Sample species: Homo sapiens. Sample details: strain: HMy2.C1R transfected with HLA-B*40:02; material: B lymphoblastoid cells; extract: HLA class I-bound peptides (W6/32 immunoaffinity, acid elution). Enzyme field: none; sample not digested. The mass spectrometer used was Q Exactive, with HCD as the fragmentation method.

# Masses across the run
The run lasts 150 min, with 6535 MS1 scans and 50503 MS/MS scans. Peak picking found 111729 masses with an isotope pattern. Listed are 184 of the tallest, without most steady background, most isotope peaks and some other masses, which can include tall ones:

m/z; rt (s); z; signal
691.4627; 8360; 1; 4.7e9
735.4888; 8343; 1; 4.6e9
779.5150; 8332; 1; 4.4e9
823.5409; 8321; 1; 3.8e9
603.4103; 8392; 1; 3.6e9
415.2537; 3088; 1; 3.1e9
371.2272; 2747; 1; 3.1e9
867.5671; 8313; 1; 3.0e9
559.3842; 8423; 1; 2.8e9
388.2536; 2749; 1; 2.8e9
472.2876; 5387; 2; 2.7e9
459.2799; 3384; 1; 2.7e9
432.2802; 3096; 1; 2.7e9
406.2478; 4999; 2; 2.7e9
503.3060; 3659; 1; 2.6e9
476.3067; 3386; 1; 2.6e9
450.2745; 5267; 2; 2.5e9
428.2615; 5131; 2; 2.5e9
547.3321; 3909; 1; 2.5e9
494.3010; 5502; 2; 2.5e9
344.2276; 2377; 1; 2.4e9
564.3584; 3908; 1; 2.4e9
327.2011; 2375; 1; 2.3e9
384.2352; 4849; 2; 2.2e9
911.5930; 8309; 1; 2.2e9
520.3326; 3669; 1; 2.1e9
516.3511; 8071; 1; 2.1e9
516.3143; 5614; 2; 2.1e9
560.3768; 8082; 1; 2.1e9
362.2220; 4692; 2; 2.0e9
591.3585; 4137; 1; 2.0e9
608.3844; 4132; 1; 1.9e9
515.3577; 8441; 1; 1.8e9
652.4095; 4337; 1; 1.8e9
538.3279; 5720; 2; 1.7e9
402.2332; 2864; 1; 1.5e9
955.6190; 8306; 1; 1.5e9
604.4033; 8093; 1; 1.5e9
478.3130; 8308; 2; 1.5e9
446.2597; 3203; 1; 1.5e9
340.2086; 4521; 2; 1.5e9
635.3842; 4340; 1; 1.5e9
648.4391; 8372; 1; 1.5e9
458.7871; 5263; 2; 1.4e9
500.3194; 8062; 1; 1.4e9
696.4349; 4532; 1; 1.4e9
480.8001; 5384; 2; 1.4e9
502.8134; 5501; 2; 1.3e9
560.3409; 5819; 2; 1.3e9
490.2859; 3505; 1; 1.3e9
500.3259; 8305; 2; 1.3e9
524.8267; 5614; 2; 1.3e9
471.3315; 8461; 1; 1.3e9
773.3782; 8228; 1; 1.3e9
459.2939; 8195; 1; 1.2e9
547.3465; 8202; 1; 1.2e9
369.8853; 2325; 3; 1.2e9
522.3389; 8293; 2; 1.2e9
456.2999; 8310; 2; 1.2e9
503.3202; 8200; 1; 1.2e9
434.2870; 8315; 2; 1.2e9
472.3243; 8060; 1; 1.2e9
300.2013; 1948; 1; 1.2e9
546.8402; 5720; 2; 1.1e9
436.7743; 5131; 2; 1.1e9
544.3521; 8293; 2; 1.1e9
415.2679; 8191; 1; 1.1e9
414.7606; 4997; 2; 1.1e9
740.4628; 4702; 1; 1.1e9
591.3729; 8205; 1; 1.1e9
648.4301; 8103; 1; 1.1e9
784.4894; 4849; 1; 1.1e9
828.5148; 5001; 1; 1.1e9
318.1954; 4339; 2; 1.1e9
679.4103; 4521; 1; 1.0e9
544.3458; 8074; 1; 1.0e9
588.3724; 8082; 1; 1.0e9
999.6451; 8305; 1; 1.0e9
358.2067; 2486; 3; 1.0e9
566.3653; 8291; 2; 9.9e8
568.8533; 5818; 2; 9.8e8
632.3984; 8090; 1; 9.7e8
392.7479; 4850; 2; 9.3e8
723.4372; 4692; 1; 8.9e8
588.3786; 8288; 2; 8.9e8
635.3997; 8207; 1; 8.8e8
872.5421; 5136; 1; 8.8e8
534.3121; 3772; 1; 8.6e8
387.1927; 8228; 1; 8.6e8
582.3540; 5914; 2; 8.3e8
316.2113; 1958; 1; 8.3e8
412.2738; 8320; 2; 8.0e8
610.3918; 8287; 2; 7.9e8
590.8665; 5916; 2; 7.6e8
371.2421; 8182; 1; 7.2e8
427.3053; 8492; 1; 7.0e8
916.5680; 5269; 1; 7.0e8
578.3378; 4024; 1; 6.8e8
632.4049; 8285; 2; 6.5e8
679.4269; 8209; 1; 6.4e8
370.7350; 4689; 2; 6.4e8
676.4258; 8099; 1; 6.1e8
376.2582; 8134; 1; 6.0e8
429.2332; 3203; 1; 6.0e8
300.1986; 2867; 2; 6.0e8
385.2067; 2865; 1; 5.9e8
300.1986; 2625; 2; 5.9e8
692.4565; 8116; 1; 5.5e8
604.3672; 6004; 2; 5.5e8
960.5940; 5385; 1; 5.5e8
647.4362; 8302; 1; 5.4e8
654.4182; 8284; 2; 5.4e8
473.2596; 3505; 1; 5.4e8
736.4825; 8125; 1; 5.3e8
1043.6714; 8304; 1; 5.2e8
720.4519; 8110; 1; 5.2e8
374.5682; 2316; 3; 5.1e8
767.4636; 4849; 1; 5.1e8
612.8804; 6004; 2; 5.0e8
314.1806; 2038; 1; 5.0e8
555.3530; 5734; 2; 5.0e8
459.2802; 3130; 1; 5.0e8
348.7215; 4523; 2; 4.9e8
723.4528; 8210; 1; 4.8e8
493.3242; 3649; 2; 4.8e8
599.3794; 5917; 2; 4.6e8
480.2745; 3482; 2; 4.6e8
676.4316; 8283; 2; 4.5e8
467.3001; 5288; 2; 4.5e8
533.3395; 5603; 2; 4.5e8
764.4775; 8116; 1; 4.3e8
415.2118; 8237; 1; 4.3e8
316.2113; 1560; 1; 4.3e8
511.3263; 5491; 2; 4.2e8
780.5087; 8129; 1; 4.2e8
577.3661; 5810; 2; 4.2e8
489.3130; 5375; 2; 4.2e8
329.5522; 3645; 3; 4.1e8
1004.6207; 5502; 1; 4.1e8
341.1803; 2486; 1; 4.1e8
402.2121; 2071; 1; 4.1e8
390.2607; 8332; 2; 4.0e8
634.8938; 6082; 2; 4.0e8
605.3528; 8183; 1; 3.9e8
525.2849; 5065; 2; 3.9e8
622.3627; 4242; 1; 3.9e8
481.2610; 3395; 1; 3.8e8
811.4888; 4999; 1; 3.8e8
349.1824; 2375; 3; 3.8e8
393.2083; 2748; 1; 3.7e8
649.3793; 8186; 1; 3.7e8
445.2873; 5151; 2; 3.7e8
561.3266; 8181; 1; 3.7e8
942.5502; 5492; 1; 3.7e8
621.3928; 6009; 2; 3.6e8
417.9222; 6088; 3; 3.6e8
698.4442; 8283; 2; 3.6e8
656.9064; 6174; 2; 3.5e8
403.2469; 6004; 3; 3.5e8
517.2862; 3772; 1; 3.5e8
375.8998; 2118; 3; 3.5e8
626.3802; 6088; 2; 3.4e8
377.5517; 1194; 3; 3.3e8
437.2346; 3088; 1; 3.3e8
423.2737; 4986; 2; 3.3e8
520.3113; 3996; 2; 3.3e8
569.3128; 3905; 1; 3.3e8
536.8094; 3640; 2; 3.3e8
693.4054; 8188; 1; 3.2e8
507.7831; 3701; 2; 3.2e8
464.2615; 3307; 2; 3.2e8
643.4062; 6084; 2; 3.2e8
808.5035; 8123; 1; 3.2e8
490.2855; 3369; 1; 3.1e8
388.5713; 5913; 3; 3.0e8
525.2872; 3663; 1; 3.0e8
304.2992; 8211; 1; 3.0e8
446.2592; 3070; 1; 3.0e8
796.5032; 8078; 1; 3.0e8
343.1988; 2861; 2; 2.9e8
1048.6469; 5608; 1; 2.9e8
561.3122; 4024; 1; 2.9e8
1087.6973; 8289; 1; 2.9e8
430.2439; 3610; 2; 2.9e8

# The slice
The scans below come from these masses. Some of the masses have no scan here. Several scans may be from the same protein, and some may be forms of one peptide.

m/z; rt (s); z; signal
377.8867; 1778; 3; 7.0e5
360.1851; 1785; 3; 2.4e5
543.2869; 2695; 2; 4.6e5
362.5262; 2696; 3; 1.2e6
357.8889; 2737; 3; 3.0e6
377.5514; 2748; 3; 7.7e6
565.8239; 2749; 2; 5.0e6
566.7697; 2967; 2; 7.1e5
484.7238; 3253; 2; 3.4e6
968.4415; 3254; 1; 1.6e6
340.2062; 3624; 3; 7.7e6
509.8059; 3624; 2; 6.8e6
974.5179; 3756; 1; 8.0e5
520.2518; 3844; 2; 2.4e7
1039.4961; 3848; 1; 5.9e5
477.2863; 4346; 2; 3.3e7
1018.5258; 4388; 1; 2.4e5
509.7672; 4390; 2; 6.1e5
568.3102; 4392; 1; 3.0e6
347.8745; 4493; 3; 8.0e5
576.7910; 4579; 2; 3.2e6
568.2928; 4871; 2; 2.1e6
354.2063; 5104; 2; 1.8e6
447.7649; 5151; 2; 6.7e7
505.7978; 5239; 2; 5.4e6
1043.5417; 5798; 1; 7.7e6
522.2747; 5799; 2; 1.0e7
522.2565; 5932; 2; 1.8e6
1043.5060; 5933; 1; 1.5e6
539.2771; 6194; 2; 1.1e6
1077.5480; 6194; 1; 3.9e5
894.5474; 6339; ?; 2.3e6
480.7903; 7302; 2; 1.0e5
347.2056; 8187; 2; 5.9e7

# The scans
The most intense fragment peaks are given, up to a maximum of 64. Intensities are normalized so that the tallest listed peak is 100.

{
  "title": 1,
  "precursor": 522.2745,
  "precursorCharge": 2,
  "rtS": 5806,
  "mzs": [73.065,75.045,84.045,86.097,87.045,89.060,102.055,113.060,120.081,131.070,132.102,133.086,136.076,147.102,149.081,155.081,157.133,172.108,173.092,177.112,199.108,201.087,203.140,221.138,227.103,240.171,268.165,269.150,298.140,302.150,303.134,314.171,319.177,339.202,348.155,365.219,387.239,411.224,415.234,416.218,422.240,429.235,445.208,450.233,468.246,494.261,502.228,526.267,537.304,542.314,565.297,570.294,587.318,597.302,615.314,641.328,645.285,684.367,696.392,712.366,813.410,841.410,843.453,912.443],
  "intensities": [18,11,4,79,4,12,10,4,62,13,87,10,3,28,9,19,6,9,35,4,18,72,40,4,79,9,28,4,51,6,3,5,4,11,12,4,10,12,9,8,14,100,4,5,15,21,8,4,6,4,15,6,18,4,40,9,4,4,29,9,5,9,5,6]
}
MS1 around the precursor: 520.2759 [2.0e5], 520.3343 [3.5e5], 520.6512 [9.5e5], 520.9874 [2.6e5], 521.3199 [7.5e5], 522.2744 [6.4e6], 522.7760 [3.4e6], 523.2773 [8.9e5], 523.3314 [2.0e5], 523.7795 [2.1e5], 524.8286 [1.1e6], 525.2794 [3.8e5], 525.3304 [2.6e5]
Suggested sequence: AEFPGLPEAL - very high, 99%
Identified fragments:
imm E-H2O	84.045
imm L/I	86.097
imm E	102.055
imm F	120.081
y1+	132.102
internal-PG	155.081
a2+	173.092
internal-PE-CO	199.108
b2+	201.087
y2+	203.140
internal-PE	227.103
internal-PGL	268.165
internal-PEA	298.140
internal-FPG	302.150
y3-H2O+	314.171
b3+	348.155
internal-PGLP	365.219
y4-H2O+	411.224
internal-FPGL	415.234
y4+	429.235
b4+	445.208
internal-PGLPE	494.261
b5+	502.228
y5+	542.314
internal-PGLPEA	565.297
a6+	587.318
b6-H2O+	597.302
b6+	615.314
a7+	684.367
y7+	696.392
b7+	712.366
a8+	813.410
b8+	841.410
y8+	843.453
b9+	912.443

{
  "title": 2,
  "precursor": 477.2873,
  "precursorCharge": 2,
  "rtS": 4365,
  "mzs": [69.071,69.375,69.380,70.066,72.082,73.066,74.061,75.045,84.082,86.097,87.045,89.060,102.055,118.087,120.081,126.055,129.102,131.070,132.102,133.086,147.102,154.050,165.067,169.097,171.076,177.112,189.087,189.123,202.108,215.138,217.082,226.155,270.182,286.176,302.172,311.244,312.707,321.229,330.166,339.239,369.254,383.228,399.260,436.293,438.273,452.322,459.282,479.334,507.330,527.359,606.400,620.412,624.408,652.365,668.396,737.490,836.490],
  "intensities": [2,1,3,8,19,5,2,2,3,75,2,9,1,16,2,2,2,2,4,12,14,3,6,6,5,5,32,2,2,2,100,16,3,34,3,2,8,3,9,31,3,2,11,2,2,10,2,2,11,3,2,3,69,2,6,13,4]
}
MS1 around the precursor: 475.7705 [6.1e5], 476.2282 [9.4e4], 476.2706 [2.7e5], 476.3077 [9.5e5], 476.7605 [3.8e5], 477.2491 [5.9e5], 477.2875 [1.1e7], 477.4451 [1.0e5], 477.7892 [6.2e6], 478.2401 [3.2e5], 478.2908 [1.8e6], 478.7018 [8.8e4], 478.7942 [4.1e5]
Suggested sequence: SEIPKLPAV - very high, 99%
Identified fragments:
imm P	70.066
imm V	72.082
imm K-NH3	84.082
imm L/I	86.097
imm E	102.055
y1+	118.087
internal-PA	169.097
a2+	189.087
y2+	189.123
b2+	217.082
internal-PK	226.155
y3+	286.176
a3+	302.172
y6++	312.707
b3+	330.166
internal-IPK	339.239
y7++	369.254
b7++	383.228
y4+	399.260
internal-PKLP	436.293
internal-IPKL	452.322
internal-PKLPA	507.330
y5+	527.359
y6+	624.408
b6+	668.396
y7+	737.490
b8+	836.490

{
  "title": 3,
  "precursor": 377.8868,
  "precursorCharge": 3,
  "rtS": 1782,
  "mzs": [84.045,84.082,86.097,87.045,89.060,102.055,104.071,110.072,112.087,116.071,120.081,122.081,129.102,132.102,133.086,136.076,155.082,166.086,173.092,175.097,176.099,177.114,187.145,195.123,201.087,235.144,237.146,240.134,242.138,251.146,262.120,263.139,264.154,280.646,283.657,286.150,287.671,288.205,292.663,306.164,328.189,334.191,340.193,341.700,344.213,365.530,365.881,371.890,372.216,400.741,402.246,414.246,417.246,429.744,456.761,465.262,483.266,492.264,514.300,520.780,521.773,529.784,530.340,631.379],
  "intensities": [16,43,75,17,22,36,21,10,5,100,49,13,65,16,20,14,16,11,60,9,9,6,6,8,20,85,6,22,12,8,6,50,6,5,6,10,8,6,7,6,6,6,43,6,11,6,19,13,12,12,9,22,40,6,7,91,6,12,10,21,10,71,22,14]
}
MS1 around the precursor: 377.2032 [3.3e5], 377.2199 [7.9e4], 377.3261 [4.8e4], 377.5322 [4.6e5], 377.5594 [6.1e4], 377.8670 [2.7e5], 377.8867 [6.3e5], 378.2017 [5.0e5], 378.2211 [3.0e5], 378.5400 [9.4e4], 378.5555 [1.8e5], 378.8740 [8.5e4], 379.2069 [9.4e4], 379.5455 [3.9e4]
Suggested sequence: REKSTLERI - very high, 99%
Identified fragments:
imm E-H2O	84.045
imm K-NH3	84.082
imm L/I	86.097
imm E	102.055
imm R-NH3	112.087
y1+	132.102
b4-H2O++	242.138
b4++	251.146
b2+	286.150
y2+	288.205
b5-H2O++	292.663
p-H2O+++	371.890
p-NH3+++	372.216
b3+	414.246
y3+	417.246
b4-H2O+	483.266
b8-NH3++	492.264
y4+	530.340
y5+	631.379

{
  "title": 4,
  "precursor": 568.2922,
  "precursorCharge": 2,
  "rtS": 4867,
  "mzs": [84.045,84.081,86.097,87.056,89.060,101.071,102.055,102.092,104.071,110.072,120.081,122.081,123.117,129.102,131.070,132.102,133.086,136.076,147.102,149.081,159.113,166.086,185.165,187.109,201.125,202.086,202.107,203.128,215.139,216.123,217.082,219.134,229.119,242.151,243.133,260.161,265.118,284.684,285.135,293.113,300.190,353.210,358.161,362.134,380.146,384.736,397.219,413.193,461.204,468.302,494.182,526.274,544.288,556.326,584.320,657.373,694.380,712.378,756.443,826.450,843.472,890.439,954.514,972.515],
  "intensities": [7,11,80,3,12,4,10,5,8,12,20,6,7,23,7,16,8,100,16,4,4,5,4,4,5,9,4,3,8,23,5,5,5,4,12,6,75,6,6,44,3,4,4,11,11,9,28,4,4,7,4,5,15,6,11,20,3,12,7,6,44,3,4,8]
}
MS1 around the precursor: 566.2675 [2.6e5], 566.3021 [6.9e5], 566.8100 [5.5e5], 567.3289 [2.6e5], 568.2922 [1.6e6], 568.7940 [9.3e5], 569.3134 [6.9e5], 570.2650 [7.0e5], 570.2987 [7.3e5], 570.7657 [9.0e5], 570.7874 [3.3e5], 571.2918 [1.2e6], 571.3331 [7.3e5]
Suggested sequence: YESVLFHQL - very high, 99%
Identified fragments:
imm E-H2O	84.045
imm L/I	86.097
imm Q	101.071
imm E	102.055
imm H	110.072
imm F	120.081
y1+	132.102
imm Y	136.076
internal-SV-CO	159.113
internal-SV	187.109
internal-ES	217.082
y2-H2O+	242.151
y2-NH3+	243.133
y2+	260.161
a2+	265.118
internal-FH	285.135
b2+	293.113
internal-SVL	300.190
b3-H2O+	362.134
b3+	380.146
y3+	397.219
internal-FHQ	413.193
b4-H2O+	461.204
y4-H2O+	526.274
y4+	544.288
y5+	657.373
y6+	756.443
y7-NH3+	826.450
y7+	843.472
y8-H2O+	954.514
y8+	972.515

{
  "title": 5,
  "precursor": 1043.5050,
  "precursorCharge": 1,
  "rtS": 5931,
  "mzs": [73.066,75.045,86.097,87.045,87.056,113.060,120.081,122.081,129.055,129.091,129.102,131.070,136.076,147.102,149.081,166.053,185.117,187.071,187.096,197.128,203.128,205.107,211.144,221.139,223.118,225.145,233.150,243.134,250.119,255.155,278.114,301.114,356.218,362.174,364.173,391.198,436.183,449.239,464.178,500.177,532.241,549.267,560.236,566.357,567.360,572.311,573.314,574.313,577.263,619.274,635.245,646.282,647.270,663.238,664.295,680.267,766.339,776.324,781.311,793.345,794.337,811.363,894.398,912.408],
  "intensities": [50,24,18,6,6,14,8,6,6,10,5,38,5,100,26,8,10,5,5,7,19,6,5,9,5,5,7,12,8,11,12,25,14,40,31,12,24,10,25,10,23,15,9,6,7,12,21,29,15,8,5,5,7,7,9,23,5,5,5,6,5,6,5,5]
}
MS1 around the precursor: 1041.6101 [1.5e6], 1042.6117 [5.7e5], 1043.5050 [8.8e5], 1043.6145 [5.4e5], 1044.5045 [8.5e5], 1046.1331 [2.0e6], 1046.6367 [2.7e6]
Suggested sequence: GENYLSFTL - very high, 99%
Identified fragments:
imm L/I	86.097
imm N	87.056
imm F	120.081
imm Y	136.076
b2+	187.071
y2+	233.150
b3+	301.114
a4+	436.183
y4-H2O+	449.239
b4+	464.178
a5+	549.267
b5-NH3+	560.236
b5+	577.263
b6-H2O+	646.282
b6-NH3+	647.270
b6+	664.295
b7-H2O+	793.345
b7-NH3+	794.337
b7+	811.363
b8-H2O+	894.398
b8+	912.408

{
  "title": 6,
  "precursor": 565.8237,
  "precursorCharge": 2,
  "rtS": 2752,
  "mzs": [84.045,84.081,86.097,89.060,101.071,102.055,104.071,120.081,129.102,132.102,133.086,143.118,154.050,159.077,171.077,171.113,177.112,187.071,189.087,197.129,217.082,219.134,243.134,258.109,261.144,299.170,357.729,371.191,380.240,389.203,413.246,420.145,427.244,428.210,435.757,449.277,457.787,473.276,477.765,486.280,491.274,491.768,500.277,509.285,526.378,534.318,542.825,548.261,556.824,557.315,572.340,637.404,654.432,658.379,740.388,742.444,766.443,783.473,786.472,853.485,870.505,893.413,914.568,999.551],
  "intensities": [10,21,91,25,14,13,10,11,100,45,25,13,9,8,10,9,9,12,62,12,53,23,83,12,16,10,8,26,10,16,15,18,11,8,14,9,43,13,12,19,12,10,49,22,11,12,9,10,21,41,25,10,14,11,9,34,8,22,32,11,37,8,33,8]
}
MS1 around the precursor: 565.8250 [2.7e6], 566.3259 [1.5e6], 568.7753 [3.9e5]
Suggested sequence: SEKKVGIQEL - very high, 99%
Identified fragments:
imm E-H2O	84.045
imm K-NH3	84.081
imm L/I	86.097
imm Q	101.071
imm E	102.055
y1+	132.102
internal-GI-CO	143.118
internal-GI	171.113
a2+	189.087
b2+	217.082
y2-H2O+	243.134
internal-QE	258.109
y2+	261.144
internal-GIQ	299.170
y3-H2O+	371.191
y3+	389.203
b8-NH3++	427.244
b8++	435.757
y8-NH3++	449.277
y8++	457.787
b4+	473.276
b9-H2O++	491.274
b9-NH3++	491.768
b9++	500.277
p-H2O++	556.824
p-NH3++	557.315
b5+	572.340
y6+	658.379
b7+	742.444
y7+	786.472
b8-NH3+	853.485
b8+	870.505
y8+	914.568
b9+	999.551

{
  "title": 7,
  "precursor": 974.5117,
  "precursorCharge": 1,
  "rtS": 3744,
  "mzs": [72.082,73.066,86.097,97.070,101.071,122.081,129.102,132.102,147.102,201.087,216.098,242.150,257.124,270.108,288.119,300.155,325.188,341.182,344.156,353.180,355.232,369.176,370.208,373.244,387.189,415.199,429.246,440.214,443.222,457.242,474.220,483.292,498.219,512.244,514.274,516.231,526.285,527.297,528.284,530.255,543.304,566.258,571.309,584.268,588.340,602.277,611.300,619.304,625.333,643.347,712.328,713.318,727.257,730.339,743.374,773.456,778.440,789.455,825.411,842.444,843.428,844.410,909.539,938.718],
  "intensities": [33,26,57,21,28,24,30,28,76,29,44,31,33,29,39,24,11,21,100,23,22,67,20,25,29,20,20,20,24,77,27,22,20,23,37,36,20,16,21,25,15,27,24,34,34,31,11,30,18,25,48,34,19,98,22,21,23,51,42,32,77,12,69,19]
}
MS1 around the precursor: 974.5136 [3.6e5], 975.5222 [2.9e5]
Suggested sequence: AESVSQQIL - very high, 98%
Identified fragments:
imm V	72.082
imm L/I	86.097
imm Q	101.071
y1+	132.102
b2+	201.087
b3+	288.119
internal-SQQ	344.156
y3-H2O+	355.232
b4-H2O+	369.176
internal-QQI	370.208
y3+	373.244
b4+	387.189
internal-VSQQ	443.222
internal-SQQI	457.242
b5+	474.220
y4-H2O+	483.292
y5-NH3+	571.309
b6-H2O+	584.268
y5+	588.340
b6+	602.277
b7-H2O+	712.328
b7-NH3+	713.318
b7+	730.339
b8-H2O+	825.411
b8+	843.428

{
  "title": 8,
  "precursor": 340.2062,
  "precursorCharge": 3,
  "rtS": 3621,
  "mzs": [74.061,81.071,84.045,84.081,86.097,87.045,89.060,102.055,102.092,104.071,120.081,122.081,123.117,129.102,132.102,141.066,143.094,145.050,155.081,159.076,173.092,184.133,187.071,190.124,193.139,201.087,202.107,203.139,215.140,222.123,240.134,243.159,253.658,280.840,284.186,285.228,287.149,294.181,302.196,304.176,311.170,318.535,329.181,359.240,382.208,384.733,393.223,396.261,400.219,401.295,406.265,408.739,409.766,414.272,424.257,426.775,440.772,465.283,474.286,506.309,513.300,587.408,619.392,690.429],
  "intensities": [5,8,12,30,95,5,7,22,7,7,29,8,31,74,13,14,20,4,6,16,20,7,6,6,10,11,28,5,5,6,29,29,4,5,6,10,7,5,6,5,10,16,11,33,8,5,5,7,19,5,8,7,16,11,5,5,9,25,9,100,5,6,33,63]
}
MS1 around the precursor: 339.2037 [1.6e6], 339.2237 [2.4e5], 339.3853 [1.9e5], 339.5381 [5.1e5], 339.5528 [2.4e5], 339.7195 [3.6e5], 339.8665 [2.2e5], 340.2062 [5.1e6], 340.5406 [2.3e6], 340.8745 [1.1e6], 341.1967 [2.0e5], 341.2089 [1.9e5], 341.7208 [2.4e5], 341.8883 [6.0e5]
Suggested sequence: AEKALFRAL - very high, 99%
Identified fragments:
imm E-H2O	84.045
imm K-NH3	84.081
imm L/I	86.097
imm E	102.055
imm F	120.081
y1+	132.102
a2+	173.092
b2+	201.087
y2+	203.139
y4++	253.658
internal-FR	304.176
b3-H2O+	311.170
b3+	329.181
y3+	359.240
b4-H2O+	382.208
b4+	400.219
b7++	408.739
y7++	409.766
y8-H2O++	465.283
y8++	474.286
y4+	506.309
b5+	513.300
y5+	619.392
y6+	690.429

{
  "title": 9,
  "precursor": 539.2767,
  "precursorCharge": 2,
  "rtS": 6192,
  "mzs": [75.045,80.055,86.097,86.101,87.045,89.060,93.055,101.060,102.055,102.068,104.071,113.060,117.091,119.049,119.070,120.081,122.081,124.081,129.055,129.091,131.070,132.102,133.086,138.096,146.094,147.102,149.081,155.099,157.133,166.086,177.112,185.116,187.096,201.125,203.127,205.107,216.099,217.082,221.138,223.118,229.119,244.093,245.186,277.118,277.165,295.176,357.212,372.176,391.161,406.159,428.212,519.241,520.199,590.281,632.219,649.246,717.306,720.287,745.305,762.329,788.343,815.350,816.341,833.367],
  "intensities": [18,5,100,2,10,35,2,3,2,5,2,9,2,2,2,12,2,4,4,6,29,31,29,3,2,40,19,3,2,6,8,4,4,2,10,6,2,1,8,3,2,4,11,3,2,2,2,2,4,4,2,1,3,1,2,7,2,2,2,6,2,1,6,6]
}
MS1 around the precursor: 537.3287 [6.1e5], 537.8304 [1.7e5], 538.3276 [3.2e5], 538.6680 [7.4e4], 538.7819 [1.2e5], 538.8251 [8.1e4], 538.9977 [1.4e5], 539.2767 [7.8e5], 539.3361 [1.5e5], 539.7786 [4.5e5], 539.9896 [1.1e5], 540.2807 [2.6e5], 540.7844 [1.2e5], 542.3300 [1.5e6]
Suggested sequence: NEFEELAIL - very high, 98%
Identified fragments:
imm L/I	86.097
imm E	102.055
imm F	120.081
y1+	132.102
a2+	216.099
b2+	244.093
y2+	245.186
internal-EEL	372.176
b3+	391.161
internal-EFE	406.159
b4+	520.199
b5-NH3+	632.219
b5+	649.246
b6-NH3+	745.305
b6+	762.329
b7-H2O+	815.350
b7-NH3+	816.341
b7+	833.367

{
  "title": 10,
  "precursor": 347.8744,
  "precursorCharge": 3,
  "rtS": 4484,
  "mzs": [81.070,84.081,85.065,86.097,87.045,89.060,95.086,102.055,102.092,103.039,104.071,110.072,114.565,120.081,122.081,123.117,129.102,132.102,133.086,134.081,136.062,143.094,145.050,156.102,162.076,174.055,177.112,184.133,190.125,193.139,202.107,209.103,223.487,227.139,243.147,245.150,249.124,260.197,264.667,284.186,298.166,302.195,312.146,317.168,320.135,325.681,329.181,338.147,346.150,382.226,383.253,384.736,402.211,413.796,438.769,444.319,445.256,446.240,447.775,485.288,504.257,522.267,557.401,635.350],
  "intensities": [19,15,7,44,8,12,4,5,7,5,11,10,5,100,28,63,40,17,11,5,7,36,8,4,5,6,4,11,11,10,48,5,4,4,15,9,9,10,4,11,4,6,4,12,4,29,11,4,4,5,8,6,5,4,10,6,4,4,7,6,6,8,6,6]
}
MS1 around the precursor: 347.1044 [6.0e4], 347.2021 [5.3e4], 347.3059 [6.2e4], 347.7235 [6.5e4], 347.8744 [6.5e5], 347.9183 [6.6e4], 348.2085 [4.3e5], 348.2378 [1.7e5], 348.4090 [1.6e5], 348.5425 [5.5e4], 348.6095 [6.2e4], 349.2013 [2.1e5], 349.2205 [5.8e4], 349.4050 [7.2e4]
Suggested sequence: FEAHLAIKL - very high, 99%
Identified fragments:
imm K-NH3	84.081
imm L/I	86.097
imm E	102.055
imm H	110.072
imm F	120.081
y1+	132.102
a2+	249.124
y2+	260.197
internal-EAH-H2O	320.135
internal-EAH	338.147
y7++	383.253
y8-H2O++	438.769
y4+	444.319
y8++	447.775
y5+	557.401

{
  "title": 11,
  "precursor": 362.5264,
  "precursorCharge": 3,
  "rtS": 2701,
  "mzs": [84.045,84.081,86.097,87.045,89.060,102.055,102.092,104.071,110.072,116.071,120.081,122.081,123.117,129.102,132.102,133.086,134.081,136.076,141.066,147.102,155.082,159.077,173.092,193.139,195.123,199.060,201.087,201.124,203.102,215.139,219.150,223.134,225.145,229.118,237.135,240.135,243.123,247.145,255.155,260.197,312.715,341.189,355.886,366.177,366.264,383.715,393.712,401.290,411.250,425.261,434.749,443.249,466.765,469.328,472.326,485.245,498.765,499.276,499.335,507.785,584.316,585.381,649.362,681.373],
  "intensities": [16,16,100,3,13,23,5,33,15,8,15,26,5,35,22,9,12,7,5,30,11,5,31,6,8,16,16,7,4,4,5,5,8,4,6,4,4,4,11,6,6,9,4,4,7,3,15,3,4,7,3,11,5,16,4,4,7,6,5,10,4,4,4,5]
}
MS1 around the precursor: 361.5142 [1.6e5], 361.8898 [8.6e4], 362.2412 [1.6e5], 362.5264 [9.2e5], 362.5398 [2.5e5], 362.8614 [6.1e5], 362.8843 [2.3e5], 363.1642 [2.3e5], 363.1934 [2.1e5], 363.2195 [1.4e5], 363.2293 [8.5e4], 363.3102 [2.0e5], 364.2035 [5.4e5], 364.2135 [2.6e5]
Suggested sequence: AEVHELM(+15.99)KL - very high, 99%
Identified fragments:
imm E-H2O	84.045
imm K-NH3	84.081
imm L/I	86.097
imm E	102.055
imm H	110.072
y1+	132.102
a2+	173.092
b2+	201.087
y2+	260.197
internal-EVH	366.177
y6++	393.712
y7-CH4SO++	411.250
y7++	443.249
y8-H2O++	498.765
y5+	649.362

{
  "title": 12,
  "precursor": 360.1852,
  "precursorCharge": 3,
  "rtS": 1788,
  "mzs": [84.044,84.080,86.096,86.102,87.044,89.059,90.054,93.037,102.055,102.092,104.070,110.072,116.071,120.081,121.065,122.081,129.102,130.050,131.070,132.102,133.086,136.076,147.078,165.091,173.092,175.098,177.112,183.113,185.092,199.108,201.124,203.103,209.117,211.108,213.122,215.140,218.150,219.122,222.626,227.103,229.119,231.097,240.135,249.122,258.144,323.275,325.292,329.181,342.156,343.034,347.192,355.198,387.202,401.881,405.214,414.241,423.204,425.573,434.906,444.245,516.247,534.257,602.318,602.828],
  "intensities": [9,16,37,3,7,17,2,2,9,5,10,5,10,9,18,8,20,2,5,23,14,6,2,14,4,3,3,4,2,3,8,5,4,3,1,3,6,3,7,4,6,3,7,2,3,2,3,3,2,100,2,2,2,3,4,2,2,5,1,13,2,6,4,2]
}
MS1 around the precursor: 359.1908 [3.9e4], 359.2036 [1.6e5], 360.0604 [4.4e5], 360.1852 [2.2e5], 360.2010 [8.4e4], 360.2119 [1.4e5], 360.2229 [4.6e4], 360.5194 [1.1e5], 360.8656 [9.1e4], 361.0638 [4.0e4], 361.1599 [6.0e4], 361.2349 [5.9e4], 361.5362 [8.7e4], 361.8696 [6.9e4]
Suggested sequence: KEFETPEKA - very high, 99%
Identified fragments:
imm E-H2O	84.044
imm K-NH3	84.080
y1+	90.054
imm E	102.055
imm F	120.081
b2-NH3++	121.065
y2-NH3+	201.124
y2+	218.150
y4++	222.626
b2-H2O+	240.135
b2+	258.144
y3-H2O+	329.181
y3+	347.192
b3-H2O+	387.202
b3+	405.214
y4+	444.245
b4-H2O+	516.247
b4+	534.257

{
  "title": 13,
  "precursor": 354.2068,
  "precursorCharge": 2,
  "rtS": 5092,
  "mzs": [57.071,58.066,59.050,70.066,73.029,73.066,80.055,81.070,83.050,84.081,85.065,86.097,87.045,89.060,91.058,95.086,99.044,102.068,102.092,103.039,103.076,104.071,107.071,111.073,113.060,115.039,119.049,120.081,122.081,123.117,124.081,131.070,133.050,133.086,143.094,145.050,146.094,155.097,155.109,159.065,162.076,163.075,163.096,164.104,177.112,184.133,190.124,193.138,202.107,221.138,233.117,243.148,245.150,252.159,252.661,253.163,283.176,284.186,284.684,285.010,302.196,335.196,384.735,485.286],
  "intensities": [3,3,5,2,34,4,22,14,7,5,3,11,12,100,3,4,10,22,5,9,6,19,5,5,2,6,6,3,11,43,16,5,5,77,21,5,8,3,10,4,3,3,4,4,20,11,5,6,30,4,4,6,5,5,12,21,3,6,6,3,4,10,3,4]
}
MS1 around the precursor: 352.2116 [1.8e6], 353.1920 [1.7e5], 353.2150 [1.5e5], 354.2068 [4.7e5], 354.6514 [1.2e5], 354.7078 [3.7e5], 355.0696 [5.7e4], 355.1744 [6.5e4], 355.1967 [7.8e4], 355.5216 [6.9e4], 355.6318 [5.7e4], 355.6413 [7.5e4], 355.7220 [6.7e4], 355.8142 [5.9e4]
Suggested sequence: unknown

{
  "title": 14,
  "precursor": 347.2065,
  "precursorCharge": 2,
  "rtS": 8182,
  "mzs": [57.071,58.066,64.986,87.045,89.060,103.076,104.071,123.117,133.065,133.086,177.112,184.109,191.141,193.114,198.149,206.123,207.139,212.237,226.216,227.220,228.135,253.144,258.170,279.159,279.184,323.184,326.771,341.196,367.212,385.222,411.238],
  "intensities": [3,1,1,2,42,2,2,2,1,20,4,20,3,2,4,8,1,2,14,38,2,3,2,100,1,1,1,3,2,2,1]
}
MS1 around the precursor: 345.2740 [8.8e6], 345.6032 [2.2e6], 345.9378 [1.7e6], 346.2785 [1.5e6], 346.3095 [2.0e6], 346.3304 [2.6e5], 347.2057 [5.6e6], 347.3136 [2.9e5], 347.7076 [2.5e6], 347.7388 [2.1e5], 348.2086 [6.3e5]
Suggested sequence: unidentified

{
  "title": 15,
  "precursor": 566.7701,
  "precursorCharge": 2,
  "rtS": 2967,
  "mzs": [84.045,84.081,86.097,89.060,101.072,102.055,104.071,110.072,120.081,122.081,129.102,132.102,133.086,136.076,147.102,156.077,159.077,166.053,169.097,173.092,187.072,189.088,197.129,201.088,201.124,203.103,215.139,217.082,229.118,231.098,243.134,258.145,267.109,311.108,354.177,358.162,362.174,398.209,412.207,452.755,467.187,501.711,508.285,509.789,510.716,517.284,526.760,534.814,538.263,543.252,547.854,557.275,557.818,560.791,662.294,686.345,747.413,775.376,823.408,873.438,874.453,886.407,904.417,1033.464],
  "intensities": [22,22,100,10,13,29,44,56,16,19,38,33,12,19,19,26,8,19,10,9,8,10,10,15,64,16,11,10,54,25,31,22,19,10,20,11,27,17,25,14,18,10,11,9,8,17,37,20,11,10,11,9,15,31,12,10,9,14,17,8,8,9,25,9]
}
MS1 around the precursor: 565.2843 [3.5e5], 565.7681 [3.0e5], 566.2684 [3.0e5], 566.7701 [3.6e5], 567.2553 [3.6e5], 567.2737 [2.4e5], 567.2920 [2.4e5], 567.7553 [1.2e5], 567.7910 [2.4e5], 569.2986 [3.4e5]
Suggested sequence: VEEIYHPVM(+15.99) - very high, 99%
Identified fragments:
imm E-H2O	84.045
imm L/I	86.097
imm E	102.055
imm H	110.072
imm Y	136.076
y1+	166.053
a2+	201.124
b2+	229.118
b3+	358.162
y3+	362.174
internal-EIYH	543.252
y5+	662.294
y6+	775.376
y7-H2O+	886.407
y7+	904.417
y8+	1033.464

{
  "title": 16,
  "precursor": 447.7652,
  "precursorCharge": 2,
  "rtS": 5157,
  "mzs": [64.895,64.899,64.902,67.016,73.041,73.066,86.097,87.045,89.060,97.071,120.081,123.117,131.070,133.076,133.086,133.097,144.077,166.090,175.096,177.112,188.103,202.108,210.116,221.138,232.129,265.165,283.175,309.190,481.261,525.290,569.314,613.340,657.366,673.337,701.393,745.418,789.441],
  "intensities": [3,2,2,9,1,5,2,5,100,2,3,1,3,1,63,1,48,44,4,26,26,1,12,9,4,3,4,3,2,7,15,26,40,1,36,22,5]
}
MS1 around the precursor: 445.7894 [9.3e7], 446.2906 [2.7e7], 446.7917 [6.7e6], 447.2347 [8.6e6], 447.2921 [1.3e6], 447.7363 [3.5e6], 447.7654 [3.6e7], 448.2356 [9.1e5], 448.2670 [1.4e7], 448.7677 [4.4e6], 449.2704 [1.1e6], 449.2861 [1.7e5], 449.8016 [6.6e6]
Suggested sequence: unknown

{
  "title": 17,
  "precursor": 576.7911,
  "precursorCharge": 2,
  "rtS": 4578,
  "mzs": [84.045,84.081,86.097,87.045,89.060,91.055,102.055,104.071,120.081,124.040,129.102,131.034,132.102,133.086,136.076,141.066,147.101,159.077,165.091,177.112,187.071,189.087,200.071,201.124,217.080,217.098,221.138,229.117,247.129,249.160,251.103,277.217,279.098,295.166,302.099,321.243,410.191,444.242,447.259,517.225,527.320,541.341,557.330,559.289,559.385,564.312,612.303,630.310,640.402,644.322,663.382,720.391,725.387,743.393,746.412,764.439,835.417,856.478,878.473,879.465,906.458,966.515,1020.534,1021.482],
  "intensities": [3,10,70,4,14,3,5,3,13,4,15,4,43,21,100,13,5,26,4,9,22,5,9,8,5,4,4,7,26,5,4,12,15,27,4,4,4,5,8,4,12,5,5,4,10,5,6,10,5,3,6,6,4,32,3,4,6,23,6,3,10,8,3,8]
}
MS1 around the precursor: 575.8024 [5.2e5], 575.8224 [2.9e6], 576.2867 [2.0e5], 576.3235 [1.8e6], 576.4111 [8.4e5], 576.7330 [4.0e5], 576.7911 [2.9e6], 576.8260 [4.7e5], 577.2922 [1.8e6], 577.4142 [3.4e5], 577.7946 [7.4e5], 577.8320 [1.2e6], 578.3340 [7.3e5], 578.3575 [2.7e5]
Suggested sequence: GEDSKLIYDL - very high, 99%
Identified fragments:
imm E-H2O	84.045
imm K-NH3	84.081
imm L/I	86.097
imm E	102.055
y1+	132.102
imm Y	136.076
a2+	159.077
b2+	187.071
y2-H2O+	229.117
y2+	247.129
internal-YD-CO	251.103
internal-YD	279.098
b3+	302.099
y3+	410.191
b5+	517.225
b6-H2O+	612.303
b6+	630.310
b7-H2O+	725.387
b7+	743.393
b8+	906.458
y8+	966.515
b9+	1021.482

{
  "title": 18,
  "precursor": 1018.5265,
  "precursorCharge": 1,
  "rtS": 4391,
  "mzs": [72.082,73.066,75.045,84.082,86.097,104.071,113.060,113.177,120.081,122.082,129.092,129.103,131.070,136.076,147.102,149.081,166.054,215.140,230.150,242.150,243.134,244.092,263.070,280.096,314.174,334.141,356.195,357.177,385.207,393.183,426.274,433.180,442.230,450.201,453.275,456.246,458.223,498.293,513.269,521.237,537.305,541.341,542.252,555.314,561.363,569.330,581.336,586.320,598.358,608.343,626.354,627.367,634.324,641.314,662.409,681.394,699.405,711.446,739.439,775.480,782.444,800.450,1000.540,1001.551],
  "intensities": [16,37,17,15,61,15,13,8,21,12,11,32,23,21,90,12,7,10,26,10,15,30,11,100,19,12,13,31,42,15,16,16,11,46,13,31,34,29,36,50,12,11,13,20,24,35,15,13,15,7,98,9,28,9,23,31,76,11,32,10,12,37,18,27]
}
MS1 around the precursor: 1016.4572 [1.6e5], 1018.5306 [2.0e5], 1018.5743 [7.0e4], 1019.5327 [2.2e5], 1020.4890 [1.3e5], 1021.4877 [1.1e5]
Suggested sequence: AELALAGINM(+15.99) - very high, 99%
Identified fragments:
imm L/I	86.097
y1+	166.054
internal-LAG	242.150
y2+	280.096
b3+	314.174
internal-AGIN	356.195
b4+	385.207
y3+	393.183
y4+	450.201
b5+	498.293
y5+	521.237
b6+	569.330
a7+	598.358
b7-H2O+	608.343
b7+	626.354
y6+	634.324
a8+	711.446
b8+	739.439

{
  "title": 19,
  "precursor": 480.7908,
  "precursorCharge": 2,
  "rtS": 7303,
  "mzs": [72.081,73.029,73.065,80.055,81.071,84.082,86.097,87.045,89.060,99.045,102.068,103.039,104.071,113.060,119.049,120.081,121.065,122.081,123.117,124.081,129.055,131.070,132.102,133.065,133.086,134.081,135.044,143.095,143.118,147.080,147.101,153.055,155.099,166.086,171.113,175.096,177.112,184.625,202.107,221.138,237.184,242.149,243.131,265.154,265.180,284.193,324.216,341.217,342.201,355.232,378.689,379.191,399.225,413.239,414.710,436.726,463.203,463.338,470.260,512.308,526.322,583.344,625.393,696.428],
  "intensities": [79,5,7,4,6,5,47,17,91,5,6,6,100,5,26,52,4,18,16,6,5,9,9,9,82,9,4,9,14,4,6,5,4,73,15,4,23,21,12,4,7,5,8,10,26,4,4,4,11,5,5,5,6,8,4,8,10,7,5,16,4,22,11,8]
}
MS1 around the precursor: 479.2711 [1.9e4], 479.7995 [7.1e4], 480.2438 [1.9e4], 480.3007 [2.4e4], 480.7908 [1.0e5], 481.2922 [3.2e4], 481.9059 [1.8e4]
Suggested sequence: IEVLGIAVF - high, 90%
Identified fragments:
imm V	72.081
imm L/I	86.097
imm F	120.081
y1+	166.086
internal-GIA	242.149
b2+	243.131
y2+	265.154
internal-GIAV	341.217
b3+	342.201
internal-LGIA	355.232
internal-EVLG	399.225
b5+	512.308
b6+	625.393
b7+	696.428

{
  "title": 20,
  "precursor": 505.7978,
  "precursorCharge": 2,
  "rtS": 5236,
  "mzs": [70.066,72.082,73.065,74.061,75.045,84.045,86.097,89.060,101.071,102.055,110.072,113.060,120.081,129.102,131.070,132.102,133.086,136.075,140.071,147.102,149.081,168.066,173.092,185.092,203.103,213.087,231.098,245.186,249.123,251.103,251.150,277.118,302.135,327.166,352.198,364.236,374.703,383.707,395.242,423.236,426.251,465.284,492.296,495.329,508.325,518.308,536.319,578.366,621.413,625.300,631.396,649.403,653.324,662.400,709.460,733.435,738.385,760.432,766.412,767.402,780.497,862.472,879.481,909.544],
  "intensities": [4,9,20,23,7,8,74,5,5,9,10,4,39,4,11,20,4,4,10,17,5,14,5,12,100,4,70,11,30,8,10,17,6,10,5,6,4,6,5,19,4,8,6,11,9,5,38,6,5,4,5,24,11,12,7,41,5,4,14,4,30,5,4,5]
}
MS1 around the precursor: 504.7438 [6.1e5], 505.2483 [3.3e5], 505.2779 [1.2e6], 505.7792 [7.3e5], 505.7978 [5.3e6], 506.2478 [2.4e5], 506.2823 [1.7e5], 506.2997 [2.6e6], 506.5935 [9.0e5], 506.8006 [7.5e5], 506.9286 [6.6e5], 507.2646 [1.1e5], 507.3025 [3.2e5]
Suggested sequence: TEATLHLLL - very high, 99%
Identified fragments:
a1+	74.061
imm E-H2O	84.045
imm L/I	86.097
imm E	102.055
imm H	110.072
y1+	132.102
internal-AT	173.092
a2+	203.103
b2-H2O+	213.087
b2+	231.098
y2+	245.186
internal-LH	251.150
b3+	302.135
b6++	327.166
internal-TLH	352.198
internal-LHL	364.236
b7-H2O++	374.703
b7++	383.707
internal-ATLH	423.236
internal-TLHL	465.284
y4+	495.329
b6+	653.324
y6+	709.460
b7+	766.412
y7+	780.497
y8+	909.544

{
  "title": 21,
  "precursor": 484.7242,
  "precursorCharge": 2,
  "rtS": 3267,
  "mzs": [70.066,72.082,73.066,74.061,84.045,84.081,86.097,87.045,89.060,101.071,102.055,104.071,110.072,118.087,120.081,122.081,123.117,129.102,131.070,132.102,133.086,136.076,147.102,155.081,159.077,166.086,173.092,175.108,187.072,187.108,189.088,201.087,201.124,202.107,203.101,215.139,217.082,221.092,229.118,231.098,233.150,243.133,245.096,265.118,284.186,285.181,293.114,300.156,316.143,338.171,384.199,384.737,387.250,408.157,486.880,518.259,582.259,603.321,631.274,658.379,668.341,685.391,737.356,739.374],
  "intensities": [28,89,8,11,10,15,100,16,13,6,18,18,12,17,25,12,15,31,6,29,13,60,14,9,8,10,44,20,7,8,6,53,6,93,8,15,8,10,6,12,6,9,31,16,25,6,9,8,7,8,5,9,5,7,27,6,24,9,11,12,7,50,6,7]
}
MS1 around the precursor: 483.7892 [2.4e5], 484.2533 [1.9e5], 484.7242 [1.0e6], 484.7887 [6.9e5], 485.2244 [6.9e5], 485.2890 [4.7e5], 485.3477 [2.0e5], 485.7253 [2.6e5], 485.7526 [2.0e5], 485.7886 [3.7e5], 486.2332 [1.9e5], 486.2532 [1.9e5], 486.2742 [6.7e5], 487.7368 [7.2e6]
Suggested sequence: AEVSPM(+15.99)YGV - very high, 99%
Identified fragments:
imm P	70.066
imm V	72.082
imm E-H2O	84.045
imm E	102.055
y1+	118.087
imm Y	136.076
a2+	173.092
y2+	175.108
b2+	201.087
b3+	300.156
y3+	338.171
internal-PM(+15.99)Y	408.157
y5-CH4SO+	518.259
y5+	582.259
b6+	631.274

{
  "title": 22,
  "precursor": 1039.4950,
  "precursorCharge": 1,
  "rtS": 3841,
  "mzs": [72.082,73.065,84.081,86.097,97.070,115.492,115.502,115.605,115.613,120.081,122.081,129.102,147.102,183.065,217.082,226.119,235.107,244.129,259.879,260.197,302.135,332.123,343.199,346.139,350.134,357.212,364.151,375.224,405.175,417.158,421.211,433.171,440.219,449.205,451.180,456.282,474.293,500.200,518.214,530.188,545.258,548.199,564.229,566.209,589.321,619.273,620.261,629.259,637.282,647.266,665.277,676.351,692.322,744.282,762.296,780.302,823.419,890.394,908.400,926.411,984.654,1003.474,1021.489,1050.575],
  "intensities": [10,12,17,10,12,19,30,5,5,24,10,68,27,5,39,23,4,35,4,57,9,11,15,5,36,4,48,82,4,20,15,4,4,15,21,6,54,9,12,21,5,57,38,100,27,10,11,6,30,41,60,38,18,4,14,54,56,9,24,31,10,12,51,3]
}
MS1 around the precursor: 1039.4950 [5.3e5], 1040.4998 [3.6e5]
Suggested sequence: SEFSDVDKL - very high, 99%
Identified fragments:
imm V	72.082
imm K-NH3	84.081
imm L/I	86.097
imm F	120.081
b2+	217.082
internal-FS	235.107
internal-DK	244.129
y2+	260.197
internal-SDV	302.135
internal-FSD-H2O	332.123
internal-VDK	343.199
internal-FSD	350.134
y3-H2O+	357.212
b3+	364.151
y3+	375.224
b4-H2O+	433.171
internal-FSDV	449.205
b4+	451.180
y4-H2O+	456.282
y4+	474.293
b5-H2O+	548.199
b5+	566.209
y5+	589.321
a6+	637.282
b6-H2O+	647.266
b6+	665.277
y6+	676.351
b7-H2O+	762.296
b7+	780.302
y7+	823.419
b8-H2O+	890.394
b8+	908.400
p-H2O+	1021.489

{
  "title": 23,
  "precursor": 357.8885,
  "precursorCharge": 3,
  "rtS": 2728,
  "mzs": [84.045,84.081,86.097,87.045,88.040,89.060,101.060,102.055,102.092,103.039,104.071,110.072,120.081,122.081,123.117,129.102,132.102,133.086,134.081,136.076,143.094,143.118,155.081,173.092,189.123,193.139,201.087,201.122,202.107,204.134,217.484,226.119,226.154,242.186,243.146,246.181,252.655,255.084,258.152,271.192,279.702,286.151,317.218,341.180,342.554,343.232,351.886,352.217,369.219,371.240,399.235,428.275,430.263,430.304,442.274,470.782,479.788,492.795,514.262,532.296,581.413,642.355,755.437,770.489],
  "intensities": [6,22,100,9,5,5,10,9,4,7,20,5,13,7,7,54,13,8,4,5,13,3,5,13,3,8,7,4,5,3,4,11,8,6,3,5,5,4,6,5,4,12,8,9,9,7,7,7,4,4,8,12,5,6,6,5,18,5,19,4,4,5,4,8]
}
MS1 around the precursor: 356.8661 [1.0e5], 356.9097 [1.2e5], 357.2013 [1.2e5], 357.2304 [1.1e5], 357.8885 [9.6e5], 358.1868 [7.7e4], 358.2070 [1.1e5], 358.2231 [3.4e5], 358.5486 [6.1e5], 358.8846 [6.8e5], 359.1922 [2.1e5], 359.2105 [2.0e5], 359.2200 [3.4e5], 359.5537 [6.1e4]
Suggested sequence: RELDKIKGL - very high, 99%
Identified fragments:
imm E-H2O	84.045
imm K-NH3	84.081
imm L/I	86.097
imm D	88.040
imm E	102.055
y1+	132.102
y2+	189.123
y5-NH3++	271.192
y5++	279.702
b2+	286.151
y3+	317.218
p-H2O+++	351.886
p-NH3+++	352.217
b6-H2O++	369.219
a3+	371.240
b3+	399.235
y4+	430.304
b7++	442.274
b8++	470.782
b4+	514.262
b5+	642.355
b6+	755.437

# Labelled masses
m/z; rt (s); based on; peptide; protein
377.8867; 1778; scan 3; REKSTLERI; OFD1
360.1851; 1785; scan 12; KEFETPEKA; NOP58
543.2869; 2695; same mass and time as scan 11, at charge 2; AEVHELM(+15.99)KL; JAK3
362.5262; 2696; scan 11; AEVHELM(+15.99)KL; JAK3
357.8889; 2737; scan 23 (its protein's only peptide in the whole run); RELDKIKGL; NXF1 (rests on one peptide)
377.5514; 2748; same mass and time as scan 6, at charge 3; SEKKVGIQEL; RPF1
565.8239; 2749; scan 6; SEKKVGIQEL; RPF1
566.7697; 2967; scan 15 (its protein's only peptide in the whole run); VEEIYHPVM(+15.99); EAPP (rests on one peptide)
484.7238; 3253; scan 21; AEVSPM(+15.99)YGV; GHITM
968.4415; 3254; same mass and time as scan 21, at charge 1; AEVSPM(+15.99)YGV; GHITM
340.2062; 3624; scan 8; AEKALFRAL; NOP58 (or a close relative)
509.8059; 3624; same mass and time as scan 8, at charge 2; AEKALFRAL; NOP58 (or a close relative)
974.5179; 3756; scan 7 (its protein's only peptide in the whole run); AESVSQQIL; RPS19BP1 (rests on one peptide)
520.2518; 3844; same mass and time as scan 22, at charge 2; SEFSDVDKL; OFD1
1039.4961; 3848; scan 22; SEFSDVDKL; OFD1
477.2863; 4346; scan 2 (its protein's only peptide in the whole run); SEIPKLPAV; NAPSA (rests on one peptide)
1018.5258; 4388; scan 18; AELALAGINM(+15.99); TTC39C
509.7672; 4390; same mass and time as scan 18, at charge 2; AELALAGINM(+15.99); TTC39C
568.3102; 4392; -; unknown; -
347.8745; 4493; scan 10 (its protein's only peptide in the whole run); FEAHLAIKL; DCAF1 (rests on one peptide)
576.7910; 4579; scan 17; GEDSKLIYDL; HARS1
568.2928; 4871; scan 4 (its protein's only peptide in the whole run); YESVLFHQL; MTO1 (rests on one peptide)
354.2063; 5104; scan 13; unknown; -
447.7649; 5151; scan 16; likely an ethoxylated polymer, one of a series with steps of C2H4O; -
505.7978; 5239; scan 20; TEATLHLLL; NUP188
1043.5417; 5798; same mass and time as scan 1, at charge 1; AEFPGLPEAL; JAK3
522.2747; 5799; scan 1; AEFPGLPEAL; JAK3
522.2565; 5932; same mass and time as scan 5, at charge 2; GENYLSFTL; SORL1
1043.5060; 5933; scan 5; GENYLSFTL; SORL1
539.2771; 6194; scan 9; NEFEELAIL; EIF2AK1
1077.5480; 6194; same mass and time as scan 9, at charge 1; NEFEELAIL; EIF2AK1
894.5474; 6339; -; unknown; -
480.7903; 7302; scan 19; IEVLGIAVF; PIGG
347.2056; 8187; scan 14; likely an ethoxylated polymer, one of a series with steps of C2H4O; -

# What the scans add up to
- Scans 1 and 11: 2 peptides of Tyrosine-protein kinase JAK3 (JAK3, P52333). These scans cover residues 330-339 and 1068-1076 of its 1124 residues.
- Scans 3 and 22: 2 peptides of Centriole and centriolar satellite protein OFD1 (OFD1, O75665). These scans cover residues 263-271 and 808-816 of its 1012 residues.
- Scans 8 and 12: 2 peptides of Nucleolar protein 58 (NOP58, Q9Y2X3). These scans cover residues 30-38 and 321-329 of its 529 residues. 1 of the peptides could also come from a close relative.